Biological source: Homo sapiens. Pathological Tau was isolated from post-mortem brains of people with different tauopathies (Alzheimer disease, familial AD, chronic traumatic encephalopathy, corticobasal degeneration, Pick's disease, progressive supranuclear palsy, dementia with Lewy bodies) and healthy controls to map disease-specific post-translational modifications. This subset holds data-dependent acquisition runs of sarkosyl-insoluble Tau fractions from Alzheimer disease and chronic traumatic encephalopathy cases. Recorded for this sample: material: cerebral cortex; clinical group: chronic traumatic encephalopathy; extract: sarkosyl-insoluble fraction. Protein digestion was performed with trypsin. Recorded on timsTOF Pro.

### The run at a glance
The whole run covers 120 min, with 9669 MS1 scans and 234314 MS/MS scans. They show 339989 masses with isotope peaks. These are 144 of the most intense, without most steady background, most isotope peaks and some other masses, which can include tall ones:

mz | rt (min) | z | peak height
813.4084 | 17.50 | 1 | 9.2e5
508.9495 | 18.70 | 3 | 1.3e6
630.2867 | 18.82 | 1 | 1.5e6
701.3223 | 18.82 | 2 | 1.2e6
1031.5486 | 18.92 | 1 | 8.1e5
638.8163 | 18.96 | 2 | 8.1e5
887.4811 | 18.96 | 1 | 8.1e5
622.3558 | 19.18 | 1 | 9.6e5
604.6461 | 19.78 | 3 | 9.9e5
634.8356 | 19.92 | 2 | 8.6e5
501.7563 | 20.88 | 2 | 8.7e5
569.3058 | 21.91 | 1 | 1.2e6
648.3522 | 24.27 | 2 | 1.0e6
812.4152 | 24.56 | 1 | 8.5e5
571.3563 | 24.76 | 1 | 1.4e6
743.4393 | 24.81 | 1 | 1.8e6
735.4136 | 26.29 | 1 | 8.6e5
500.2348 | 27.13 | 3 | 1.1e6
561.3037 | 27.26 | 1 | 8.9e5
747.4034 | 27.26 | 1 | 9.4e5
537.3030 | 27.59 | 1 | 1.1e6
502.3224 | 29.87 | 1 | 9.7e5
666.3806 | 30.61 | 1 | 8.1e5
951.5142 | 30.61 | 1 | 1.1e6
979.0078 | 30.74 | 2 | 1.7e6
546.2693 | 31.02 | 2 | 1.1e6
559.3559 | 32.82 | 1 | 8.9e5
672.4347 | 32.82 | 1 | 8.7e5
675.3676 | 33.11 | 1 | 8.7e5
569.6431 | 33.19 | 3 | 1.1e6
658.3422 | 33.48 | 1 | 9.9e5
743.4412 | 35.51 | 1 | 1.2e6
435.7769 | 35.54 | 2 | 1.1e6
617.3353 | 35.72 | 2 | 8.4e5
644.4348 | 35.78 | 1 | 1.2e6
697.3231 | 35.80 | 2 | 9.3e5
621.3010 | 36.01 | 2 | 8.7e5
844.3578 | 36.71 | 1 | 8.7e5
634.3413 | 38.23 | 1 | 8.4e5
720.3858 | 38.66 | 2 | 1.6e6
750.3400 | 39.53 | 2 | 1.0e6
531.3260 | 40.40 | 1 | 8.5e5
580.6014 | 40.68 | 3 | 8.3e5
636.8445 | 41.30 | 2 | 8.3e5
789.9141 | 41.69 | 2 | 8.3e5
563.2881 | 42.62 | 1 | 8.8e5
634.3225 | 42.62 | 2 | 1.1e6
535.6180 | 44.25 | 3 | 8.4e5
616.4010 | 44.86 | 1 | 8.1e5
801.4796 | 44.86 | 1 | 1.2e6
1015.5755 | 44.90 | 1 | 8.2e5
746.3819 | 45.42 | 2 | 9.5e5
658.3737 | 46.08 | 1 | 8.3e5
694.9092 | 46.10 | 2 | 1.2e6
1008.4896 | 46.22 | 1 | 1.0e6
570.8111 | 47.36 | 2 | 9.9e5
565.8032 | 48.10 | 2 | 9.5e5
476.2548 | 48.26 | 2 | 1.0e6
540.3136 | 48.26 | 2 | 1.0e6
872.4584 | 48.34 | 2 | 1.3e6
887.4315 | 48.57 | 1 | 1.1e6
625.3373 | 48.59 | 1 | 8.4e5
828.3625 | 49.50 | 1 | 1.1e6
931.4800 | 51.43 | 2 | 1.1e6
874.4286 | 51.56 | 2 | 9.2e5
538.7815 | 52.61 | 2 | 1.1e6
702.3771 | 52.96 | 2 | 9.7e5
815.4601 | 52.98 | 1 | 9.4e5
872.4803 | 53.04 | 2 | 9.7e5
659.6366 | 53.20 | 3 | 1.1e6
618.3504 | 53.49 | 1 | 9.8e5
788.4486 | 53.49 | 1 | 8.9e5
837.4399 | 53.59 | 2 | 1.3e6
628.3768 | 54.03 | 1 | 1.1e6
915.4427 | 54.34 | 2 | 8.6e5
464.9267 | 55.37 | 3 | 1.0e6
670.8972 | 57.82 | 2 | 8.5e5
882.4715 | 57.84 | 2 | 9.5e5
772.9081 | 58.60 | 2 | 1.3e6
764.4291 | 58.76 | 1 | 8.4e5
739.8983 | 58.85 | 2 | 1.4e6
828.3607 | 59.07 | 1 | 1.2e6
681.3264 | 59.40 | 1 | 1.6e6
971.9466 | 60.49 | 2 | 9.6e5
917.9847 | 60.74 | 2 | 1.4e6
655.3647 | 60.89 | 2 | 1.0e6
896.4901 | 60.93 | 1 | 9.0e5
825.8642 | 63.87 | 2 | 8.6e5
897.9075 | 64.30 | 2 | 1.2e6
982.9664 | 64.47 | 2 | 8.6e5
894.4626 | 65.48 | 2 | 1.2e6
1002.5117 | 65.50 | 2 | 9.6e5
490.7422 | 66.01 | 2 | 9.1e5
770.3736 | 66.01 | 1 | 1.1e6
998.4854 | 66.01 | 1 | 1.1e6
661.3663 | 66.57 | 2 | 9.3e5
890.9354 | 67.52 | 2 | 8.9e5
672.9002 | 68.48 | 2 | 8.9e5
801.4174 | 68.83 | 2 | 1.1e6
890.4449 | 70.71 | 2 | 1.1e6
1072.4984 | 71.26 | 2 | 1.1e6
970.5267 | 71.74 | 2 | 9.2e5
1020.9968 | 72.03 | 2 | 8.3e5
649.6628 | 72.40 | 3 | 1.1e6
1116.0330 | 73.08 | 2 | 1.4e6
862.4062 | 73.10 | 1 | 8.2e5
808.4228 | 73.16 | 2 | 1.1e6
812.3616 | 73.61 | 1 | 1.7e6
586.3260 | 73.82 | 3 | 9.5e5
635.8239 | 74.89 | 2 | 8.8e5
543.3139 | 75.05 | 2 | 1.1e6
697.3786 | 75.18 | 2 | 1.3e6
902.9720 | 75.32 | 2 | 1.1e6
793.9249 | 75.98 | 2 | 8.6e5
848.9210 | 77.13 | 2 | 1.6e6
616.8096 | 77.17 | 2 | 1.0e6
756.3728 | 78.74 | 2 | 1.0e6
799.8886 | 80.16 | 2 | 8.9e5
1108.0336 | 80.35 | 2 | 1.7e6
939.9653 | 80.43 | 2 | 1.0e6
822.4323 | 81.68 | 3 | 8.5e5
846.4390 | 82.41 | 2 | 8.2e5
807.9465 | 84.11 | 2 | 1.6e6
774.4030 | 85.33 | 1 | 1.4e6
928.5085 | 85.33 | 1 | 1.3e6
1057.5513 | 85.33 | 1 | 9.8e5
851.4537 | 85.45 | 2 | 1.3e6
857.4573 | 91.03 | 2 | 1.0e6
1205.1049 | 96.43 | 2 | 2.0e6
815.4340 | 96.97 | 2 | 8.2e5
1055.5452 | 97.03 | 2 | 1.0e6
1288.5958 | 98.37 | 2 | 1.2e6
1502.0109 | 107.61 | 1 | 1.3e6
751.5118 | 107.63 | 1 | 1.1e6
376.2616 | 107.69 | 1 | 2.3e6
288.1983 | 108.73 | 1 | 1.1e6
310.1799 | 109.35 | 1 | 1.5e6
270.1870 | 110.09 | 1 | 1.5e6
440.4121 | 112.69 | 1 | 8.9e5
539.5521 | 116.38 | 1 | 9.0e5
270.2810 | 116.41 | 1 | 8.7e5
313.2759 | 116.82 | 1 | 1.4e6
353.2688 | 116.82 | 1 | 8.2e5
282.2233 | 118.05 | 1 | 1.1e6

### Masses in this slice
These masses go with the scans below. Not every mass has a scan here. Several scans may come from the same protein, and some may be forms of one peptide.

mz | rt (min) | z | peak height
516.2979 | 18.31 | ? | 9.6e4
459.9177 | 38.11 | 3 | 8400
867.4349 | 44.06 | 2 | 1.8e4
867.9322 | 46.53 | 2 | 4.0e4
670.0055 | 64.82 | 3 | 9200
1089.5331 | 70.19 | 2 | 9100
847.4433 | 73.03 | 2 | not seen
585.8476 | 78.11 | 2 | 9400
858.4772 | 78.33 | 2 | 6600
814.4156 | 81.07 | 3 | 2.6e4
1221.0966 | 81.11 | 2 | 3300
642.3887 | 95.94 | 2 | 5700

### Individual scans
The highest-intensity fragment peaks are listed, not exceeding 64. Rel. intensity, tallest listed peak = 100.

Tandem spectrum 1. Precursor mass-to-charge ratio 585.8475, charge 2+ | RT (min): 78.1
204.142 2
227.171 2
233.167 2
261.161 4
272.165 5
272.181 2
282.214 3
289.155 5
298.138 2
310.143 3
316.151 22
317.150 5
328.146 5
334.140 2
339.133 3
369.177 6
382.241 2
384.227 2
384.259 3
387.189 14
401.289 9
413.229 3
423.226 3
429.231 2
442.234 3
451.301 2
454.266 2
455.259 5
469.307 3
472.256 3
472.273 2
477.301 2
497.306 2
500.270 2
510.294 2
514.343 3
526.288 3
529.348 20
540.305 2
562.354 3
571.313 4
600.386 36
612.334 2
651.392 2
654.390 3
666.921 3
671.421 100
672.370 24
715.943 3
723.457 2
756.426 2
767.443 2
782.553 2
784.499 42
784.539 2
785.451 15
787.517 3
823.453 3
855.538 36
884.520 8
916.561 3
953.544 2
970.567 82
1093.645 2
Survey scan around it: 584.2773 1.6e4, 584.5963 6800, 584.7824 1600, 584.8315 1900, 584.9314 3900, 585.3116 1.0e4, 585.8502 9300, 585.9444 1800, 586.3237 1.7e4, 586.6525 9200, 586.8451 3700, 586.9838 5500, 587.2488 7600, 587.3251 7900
Possible sequences:
#1 SIDAIAAQLLR [very strong, 99%]
Peak labels: y6 = 671.421, y9 = 970.567, y7 = 784.499, y5 = 600.386, y8 = 855.538, b3 = 316.151, y4 = 529.348, b4 = 387.189, y3 = 401.289, b4-H2O = 369.177, b6 = 571.313, y6-NH3 = 654.390, y3-NH3 = 384.259, internal-IAAQ = 384.227, b5 = 500.270, b3-H2O = 298.138, y9-NH3 = 953.544

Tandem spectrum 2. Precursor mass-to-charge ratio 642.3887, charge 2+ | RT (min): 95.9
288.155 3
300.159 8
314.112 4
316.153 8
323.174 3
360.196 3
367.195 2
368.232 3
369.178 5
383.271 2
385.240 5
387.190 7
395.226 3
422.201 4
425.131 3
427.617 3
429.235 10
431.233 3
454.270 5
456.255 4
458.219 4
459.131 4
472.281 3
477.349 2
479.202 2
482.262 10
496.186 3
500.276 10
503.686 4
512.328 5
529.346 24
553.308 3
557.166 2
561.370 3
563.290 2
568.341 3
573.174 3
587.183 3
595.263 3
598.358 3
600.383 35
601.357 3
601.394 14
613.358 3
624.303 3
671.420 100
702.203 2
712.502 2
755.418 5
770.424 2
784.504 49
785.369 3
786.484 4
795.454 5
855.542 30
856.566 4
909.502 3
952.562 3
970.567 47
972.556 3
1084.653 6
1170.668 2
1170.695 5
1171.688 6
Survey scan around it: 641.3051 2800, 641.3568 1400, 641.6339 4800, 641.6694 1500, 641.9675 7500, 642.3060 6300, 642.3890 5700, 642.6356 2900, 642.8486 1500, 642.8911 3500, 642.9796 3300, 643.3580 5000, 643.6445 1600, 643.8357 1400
Relative to scan 1, the neutral mass is about 113.08 Da heavier. Recurring here: scan 1's y4, y5, y6, y7, y8 and y9. Shifted by that mass: that scan's b3 to 429.235 (b4 here), b4 to 500.276 (b5 here), b5 to 613.358 (b6 here).
Possible sequences:
#1 LSIDAIAAQLLR [very strong, 99%]
Peak labels: y6 = 671.420, y7 = 784.504, y9 = 970.567, y5 = 600.383, y8 = 855.542, y4 = 529.346, b5 = 500.276, b4 = 429.235, b5-H2O = 482.262, internal-SID = 316.153, internal-SIDA = 387.190, y11 = 1170.695, y9-H2O = 952.562, b6 = 613.358

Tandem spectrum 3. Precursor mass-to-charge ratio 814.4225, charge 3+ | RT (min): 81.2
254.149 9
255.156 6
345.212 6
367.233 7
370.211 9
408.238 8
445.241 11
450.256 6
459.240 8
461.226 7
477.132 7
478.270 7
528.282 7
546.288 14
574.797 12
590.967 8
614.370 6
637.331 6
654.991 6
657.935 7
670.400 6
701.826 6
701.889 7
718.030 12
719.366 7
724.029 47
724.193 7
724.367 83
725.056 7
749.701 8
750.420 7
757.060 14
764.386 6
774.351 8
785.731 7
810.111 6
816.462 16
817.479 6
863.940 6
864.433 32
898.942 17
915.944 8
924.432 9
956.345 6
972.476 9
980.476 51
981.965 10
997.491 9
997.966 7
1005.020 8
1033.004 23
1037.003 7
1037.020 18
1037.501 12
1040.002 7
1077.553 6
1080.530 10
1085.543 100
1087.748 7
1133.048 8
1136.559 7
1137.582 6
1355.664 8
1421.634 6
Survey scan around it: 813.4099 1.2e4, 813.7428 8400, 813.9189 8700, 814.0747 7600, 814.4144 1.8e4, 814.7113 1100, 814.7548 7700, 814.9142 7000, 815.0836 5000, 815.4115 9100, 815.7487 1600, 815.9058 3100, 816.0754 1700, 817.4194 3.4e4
Possible sequences:
#1 ATVPIYATGVLTC[+71.0371]YIQEEDRK [strong, 90%]
Peak labels: y18++ = 1085.543, y18+++ 13C = 724.367, y16++ = 980.476, y18+++ = 724.029, y17++ = 1037.020, y15++ = 898.942, internal-PIYAT = 546.288, internal-PIYA = 445.241, y8 = 1080.530, b3-H2O = 254.149, y7++ = 459.240

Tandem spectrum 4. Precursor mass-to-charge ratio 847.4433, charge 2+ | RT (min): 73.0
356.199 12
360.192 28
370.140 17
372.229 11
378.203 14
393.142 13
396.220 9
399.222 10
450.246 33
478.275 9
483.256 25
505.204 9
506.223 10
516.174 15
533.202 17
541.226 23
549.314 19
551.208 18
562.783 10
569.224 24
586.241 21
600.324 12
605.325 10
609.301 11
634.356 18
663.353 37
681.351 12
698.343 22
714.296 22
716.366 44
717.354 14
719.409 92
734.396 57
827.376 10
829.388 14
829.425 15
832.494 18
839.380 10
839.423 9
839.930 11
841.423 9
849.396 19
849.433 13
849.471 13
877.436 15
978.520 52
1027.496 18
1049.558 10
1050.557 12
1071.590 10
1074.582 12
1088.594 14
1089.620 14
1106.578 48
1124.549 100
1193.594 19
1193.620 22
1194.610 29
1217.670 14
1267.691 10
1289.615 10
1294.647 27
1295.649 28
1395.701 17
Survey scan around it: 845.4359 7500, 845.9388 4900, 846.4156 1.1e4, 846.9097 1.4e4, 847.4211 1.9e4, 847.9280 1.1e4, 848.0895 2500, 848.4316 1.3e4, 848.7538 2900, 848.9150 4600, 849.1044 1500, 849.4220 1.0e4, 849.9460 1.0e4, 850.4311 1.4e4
Possible sequences:
#1 GQLTTSGAMLANVFQR [very strong, 99%]
Peak labels: y6 = 734.396, y8 = 978.520, y10 = 1106.578, b8 = 716.366, y5 = 663.353, y3 = 450.246, y12 13C = 1295.649, y12 = 1294.647, b5-H2O = 483.256, y11 = 1193.620, y4 = 549.314, y13 = 1395.701, b9-H2O = 829.388, y9 13C = 1050.557, y9 = 1049.558

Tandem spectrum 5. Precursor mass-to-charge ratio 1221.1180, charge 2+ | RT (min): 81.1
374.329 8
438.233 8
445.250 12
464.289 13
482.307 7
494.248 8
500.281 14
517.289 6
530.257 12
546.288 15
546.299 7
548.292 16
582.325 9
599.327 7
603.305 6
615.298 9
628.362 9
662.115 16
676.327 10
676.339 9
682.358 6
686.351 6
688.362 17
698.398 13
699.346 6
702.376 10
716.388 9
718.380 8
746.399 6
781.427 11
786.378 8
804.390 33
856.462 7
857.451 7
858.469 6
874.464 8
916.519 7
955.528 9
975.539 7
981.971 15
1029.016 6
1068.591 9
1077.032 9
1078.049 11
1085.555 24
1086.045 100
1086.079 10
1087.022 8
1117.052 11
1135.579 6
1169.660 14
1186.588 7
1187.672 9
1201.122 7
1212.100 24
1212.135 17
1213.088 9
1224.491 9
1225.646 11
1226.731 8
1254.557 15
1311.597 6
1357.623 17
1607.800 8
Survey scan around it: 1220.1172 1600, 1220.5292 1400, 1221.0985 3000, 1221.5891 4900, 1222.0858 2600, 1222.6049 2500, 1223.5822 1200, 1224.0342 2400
Possible sequences:
#1 ATVPIYATGVLTC[+71.0371]YIQEEDRK [strong, 90%]
Peak labels: y6 = 804.390, parent-H2O++ = 1212.100, y18++ = 1085.555, y9 = 1254.557, b12-H2O = 1169.660, b7-H2O = 698.398, b5-H2O = 464.289, y4-NH3 = 530.257, y5 = 676.327, b11-H2O = 1068.591, b7 = 716.388, y18-NH3++ = 1077.032, b10-H2O = 955.528, b12 = 1187.672, y13-NH3 = 1607.800, y6-H2O = 786.378, b9 = 874.464, b9-H2O = 856.462

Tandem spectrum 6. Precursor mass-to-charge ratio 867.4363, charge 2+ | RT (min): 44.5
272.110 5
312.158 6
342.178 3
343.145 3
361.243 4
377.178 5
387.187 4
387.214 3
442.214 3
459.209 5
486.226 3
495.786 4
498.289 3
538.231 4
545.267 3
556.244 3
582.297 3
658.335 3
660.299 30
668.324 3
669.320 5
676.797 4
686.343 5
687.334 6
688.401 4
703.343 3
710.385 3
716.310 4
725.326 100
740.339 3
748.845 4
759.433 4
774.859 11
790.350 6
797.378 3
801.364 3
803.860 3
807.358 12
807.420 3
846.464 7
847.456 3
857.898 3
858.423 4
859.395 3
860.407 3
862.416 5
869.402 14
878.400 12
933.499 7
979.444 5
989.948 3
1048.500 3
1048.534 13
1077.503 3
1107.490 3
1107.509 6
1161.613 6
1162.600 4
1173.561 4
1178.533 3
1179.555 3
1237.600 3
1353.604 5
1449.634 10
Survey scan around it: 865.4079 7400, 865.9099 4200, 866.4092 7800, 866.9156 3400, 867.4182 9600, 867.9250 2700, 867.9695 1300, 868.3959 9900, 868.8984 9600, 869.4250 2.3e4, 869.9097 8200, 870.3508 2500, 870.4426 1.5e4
Possible sequences:
#1 LSEENIDSSAGNGVLTK [very strong, 99%]
Peak labels: y11 = 1048.534, y10 = 933.499, y9 = 846.464, b3-H2O = 312.158, y12 = 1161.613, b4 = 459.209, b6 = 686.343, b6-NH3 = 669.320, y3 = 361.243, y8 = 759.433, y7 = 688.401, parent-H2O++ = 858.423, b7 = 801.364, b6-H2O = 668.324

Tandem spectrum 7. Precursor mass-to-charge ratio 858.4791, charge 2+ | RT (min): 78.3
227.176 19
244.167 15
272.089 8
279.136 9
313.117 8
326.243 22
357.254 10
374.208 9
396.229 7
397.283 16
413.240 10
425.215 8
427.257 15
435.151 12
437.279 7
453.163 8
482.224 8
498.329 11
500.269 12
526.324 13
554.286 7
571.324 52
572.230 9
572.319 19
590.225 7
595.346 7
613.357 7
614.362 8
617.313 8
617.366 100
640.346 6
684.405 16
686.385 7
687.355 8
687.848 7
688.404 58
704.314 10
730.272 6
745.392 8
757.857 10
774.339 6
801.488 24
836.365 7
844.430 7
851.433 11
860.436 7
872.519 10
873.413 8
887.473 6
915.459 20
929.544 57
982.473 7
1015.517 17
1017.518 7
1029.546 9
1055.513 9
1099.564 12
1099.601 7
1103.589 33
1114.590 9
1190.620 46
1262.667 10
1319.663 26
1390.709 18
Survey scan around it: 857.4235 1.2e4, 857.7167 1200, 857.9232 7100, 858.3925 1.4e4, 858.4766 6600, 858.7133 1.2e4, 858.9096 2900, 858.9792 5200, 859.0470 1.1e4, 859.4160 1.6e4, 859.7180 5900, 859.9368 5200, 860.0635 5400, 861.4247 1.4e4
Possible sequences:
#1 LLVAESC[+71.0371]GALAPYLPK [very strong, 99%]
Peak labels: y5 = 617.366, y6 = 688.404, y9 = 929.544, y11 = 1190.620, y10 = 1103.589, y12 = 1319.663, y7 = 801.488, b3 = 326.243, b9 = 915.459, b2 = 227.176, y13 = 1390.709, b4 = 397.283, y2 = 244.167, b5 = 526.324, b11 = 1099.564, a5 = 498.329, y8 = 872.519, y3 = 357.254, internal-LVAE = 413.240, internal-PYL = 374.208, y14++ = 745.392, y13-NH3++ = 687.355, b8 = 844.430, b6 = 613.357, b6-H2O = 595.346, a9 = 887.473

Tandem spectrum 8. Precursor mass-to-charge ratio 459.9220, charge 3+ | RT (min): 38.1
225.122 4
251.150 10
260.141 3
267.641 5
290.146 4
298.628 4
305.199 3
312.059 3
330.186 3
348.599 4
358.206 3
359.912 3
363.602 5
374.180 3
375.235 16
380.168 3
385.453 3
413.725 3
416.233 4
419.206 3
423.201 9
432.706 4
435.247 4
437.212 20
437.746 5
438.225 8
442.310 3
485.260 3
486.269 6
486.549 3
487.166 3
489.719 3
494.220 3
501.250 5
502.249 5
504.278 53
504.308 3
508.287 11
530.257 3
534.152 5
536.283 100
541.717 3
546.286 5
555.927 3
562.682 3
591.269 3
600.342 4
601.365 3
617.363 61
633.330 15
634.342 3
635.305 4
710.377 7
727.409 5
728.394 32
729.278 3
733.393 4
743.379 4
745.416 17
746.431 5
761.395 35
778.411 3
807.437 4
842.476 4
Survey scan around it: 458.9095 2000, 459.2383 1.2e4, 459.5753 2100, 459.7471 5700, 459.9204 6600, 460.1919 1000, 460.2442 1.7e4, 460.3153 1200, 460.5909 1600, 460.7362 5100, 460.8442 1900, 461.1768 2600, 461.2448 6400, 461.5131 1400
Possible sequences:
#1 LHGEVPQIEVTR [very strong, 99%]
Peak labels: b5 = 536.283, y5 = 617.363, y4 = 504.278, b7 = 761.395, y6-NH3 = 728.394, b4 = 437.212, y6 = 745.416, y3 = 375.235, b6 = 633.330, a5 = 508.287, b2 = 251.150, internal-HGEV = 423.201, y4-H2O = 486.269, b8++ = 437.746, y6-H2O = 727.409, y5-NH3 = 600.342, y7 = 842.476, b7-H2O = 743.379, y3-NH3 = 358.206, b4-H2O = 419.206

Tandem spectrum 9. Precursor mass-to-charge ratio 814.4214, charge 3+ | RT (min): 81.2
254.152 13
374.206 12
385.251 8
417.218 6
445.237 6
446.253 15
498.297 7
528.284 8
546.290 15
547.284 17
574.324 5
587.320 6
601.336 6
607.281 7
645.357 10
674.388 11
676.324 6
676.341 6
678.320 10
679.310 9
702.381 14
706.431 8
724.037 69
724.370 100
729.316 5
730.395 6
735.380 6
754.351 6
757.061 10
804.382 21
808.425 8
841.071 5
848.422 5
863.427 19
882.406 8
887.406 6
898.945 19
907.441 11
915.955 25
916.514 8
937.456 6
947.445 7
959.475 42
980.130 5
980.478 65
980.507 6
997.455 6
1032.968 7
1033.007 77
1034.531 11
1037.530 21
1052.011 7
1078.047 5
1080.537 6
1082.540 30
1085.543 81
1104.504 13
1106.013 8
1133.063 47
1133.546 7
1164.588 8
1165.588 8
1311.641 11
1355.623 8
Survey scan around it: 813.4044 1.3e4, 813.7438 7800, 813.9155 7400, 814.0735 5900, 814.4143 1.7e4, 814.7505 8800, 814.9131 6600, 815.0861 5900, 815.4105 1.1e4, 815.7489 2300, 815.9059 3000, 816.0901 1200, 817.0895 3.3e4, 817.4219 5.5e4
Same precursor as scan 3 and at about the same time. The peaks in common include that scan's y8, y15++, y16++, y18++ and y18+++.
Possible sequences:
#1 ATVPIYATGVLTC[+71.0371]YIQEEDRK [strong, 90%]
Peak labels: y18+++ 13C = 724.370, y18++ = 1085.543, y18+++ = 724.037, y16++ = 980.478, y6 = 804.382, y14++ = 863.427, y15++ = 898.945, y4 = 547.284, internal-PIYAT = 546.290, b3-H2O = 254.152, internal-PIY = 374.206, b6 = 645.357, y10++ = 678.320, y10 = 1355.623, y5 = 676.324, y8 = 1080.537

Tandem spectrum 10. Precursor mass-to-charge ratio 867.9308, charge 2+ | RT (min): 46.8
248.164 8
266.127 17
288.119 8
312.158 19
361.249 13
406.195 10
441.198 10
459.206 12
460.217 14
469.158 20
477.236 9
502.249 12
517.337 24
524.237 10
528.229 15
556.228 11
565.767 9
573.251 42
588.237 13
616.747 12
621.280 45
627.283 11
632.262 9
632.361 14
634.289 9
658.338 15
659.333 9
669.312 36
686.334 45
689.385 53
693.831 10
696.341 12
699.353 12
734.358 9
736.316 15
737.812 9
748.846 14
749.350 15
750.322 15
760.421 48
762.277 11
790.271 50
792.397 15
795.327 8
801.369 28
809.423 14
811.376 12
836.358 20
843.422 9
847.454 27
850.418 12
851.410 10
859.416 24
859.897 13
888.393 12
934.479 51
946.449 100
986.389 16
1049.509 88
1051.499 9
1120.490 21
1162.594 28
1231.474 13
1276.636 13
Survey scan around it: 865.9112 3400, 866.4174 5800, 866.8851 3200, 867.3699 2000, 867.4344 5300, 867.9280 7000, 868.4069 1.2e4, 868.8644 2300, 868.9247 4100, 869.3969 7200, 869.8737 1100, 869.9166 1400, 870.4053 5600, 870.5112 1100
Against scan 6, the neutral mass is about 0.99 Da heavier. The peaks in common include scan 6's b4, b6, b7 and y3. Shifted by that mass: scan 6's y7 to 689.385, y8 to 760.421, y9 to 847.454, y10 to 934.479, y11 to 1049.509.
Possible sequences:
#1 LSEENIDSSAGN[+0.9840]GVLTK [very strong, 99%]
Peak labels: y11 = 1049.509, y7 = 689.385, y10 = 934.479, y8 = 760.421, b6 = 686.334, b5 = 573.251, b6-NH3 = 669.312, b7 = 801.369, y12 = 1162.594, y9 = 847.454, parent-NH3++ = 859.416, y5 = 517.337, b3-H2O = 312.158, a6 = 658.338, y6 = 632.361, y13 = 1276.636, y3 = 361.249, b4 = 459.206, b8 = 888.393, y16++ = 811.376, b5-NH3 = 556.228, b4-H2O = 441.198, y2 = 248.164

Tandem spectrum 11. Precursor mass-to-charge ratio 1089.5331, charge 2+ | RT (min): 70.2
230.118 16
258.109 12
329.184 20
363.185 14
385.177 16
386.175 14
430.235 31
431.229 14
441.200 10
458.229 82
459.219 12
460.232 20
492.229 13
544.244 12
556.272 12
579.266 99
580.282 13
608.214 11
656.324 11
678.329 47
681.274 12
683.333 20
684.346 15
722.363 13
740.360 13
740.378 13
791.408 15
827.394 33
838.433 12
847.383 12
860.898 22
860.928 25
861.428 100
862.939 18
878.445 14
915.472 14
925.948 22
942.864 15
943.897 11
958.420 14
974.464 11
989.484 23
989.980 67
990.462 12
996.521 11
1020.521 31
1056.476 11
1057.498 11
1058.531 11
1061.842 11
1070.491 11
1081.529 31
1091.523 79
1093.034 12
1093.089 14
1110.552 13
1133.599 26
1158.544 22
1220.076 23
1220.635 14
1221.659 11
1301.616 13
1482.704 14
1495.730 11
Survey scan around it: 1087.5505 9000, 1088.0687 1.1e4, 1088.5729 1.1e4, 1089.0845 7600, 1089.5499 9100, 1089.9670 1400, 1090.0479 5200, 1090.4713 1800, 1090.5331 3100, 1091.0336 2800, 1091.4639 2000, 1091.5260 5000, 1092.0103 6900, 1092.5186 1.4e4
Possible sequences:
#1 TVQEPQGSMSIAASLVSEDTK [very strong, 99%]
Peak labels: y8-NH3 = 861.428, y5 = 579.266, b4 = 458.229, y6 = 678.329, b8 = 827.394, y10 = 1020.521, y11 = 1133.599, y17++ = 860.928, y19++ = 989.484, b11 = 1158.544, b6 = 683.333, b3 = 329.184, y7 = 791.408, b9 = 958.420, y12 = 1220.635, y8 = 878.445, b15-H2O = 1482.704, y3 = 363.185, b7 = 740.360, y4 = 492.229, internal-QE = 258.109, y15 = 1495.730, b4-NH3 = 441.200

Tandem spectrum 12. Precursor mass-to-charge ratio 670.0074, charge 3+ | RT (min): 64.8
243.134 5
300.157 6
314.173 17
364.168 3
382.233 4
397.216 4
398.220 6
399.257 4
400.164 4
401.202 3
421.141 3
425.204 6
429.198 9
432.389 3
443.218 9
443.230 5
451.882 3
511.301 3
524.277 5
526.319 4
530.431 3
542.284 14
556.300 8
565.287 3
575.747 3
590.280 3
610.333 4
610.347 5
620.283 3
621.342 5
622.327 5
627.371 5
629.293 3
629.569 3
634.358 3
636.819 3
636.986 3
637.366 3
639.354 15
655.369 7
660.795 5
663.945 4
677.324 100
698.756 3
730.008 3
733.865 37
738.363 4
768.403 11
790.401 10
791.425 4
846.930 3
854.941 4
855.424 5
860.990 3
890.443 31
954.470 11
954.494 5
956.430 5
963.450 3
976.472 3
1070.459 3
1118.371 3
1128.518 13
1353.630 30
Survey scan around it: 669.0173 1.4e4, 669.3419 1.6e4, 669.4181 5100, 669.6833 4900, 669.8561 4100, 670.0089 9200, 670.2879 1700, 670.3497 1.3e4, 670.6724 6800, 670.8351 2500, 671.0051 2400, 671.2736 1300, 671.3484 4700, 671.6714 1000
Possible sequences:
#1 VEAELLPQC[+71.0371]WEQINHK [very strong, 99%]
Peak labels: y10++ = 677.324, y11++ = 733.865, y14++ = 890.443, y10 = 1353.630, internal-AEL = 314.173, y5 = 639.354, b5 = 542.284, y8 = 1128.518, y7 = 954.470, y6 = 768.403, y12++ = 790.401, b4 = 429.198, internal-EAEL = 443.218, b6 = 655.369, y3 = 398.220, b3 = 300.157, internal-EL = 243.134, y5-NH3 = 622.327, b5-H2O = 524.277, a6 = 627.371, y13++ = 854.941, internal-PQC[+71.0371] = 400.164, b6-H2O = 637.366, y9-NH3++ = 620.283, y15+++ = 636.986, y4 = 511.301, a4 = 401.202

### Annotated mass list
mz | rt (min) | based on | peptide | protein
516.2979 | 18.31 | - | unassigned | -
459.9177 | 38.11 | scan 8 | LHGEVPQIEVTR | RELCH
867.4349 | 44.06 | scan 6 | LSEENIDSSAGNGVLTK | RELCH
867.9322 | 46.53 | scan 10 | LSEENIDSSAGN[+0.9840]GVLTK | RELCH
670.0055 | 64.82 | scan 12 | VEAELLPQC[+71.0371]WEQINHK | RELCH
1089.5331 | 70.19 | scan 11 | TVQEPQGSMSIAASLVSEDTK | RELCH
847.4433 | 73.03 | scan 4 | GQLTTSGAMLANVFQR | RELCH
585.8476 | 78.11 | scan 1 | SIDAIAAQLLR | RELCH
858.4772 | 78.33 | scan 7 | LLVAESC[+71.0371]GALAPYLPK | RELCH
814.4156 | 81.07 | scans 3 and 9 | ATVPIYATGVLTC[+71.0371]YIQEEDRK | RELCH
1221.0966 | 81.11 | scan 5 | ATVPIYATGVLTC[+71.0371]YIQEEDRK | RELCH
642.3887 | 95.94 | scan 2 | LSIDAIAAQLLR | RELCH

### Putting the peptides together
- Scans 1, 2, 3, 4, 5, 6, 7, 8, 9, 10, 11 and 12: 9 peptides of RAB11-binding protein RELCH (RELCH, Q9P260). These scans cover residues 92-103, 597-612, 618-633, 775-786, 888-925, 1171-1191 and 1199-1214 of its 1216 residues.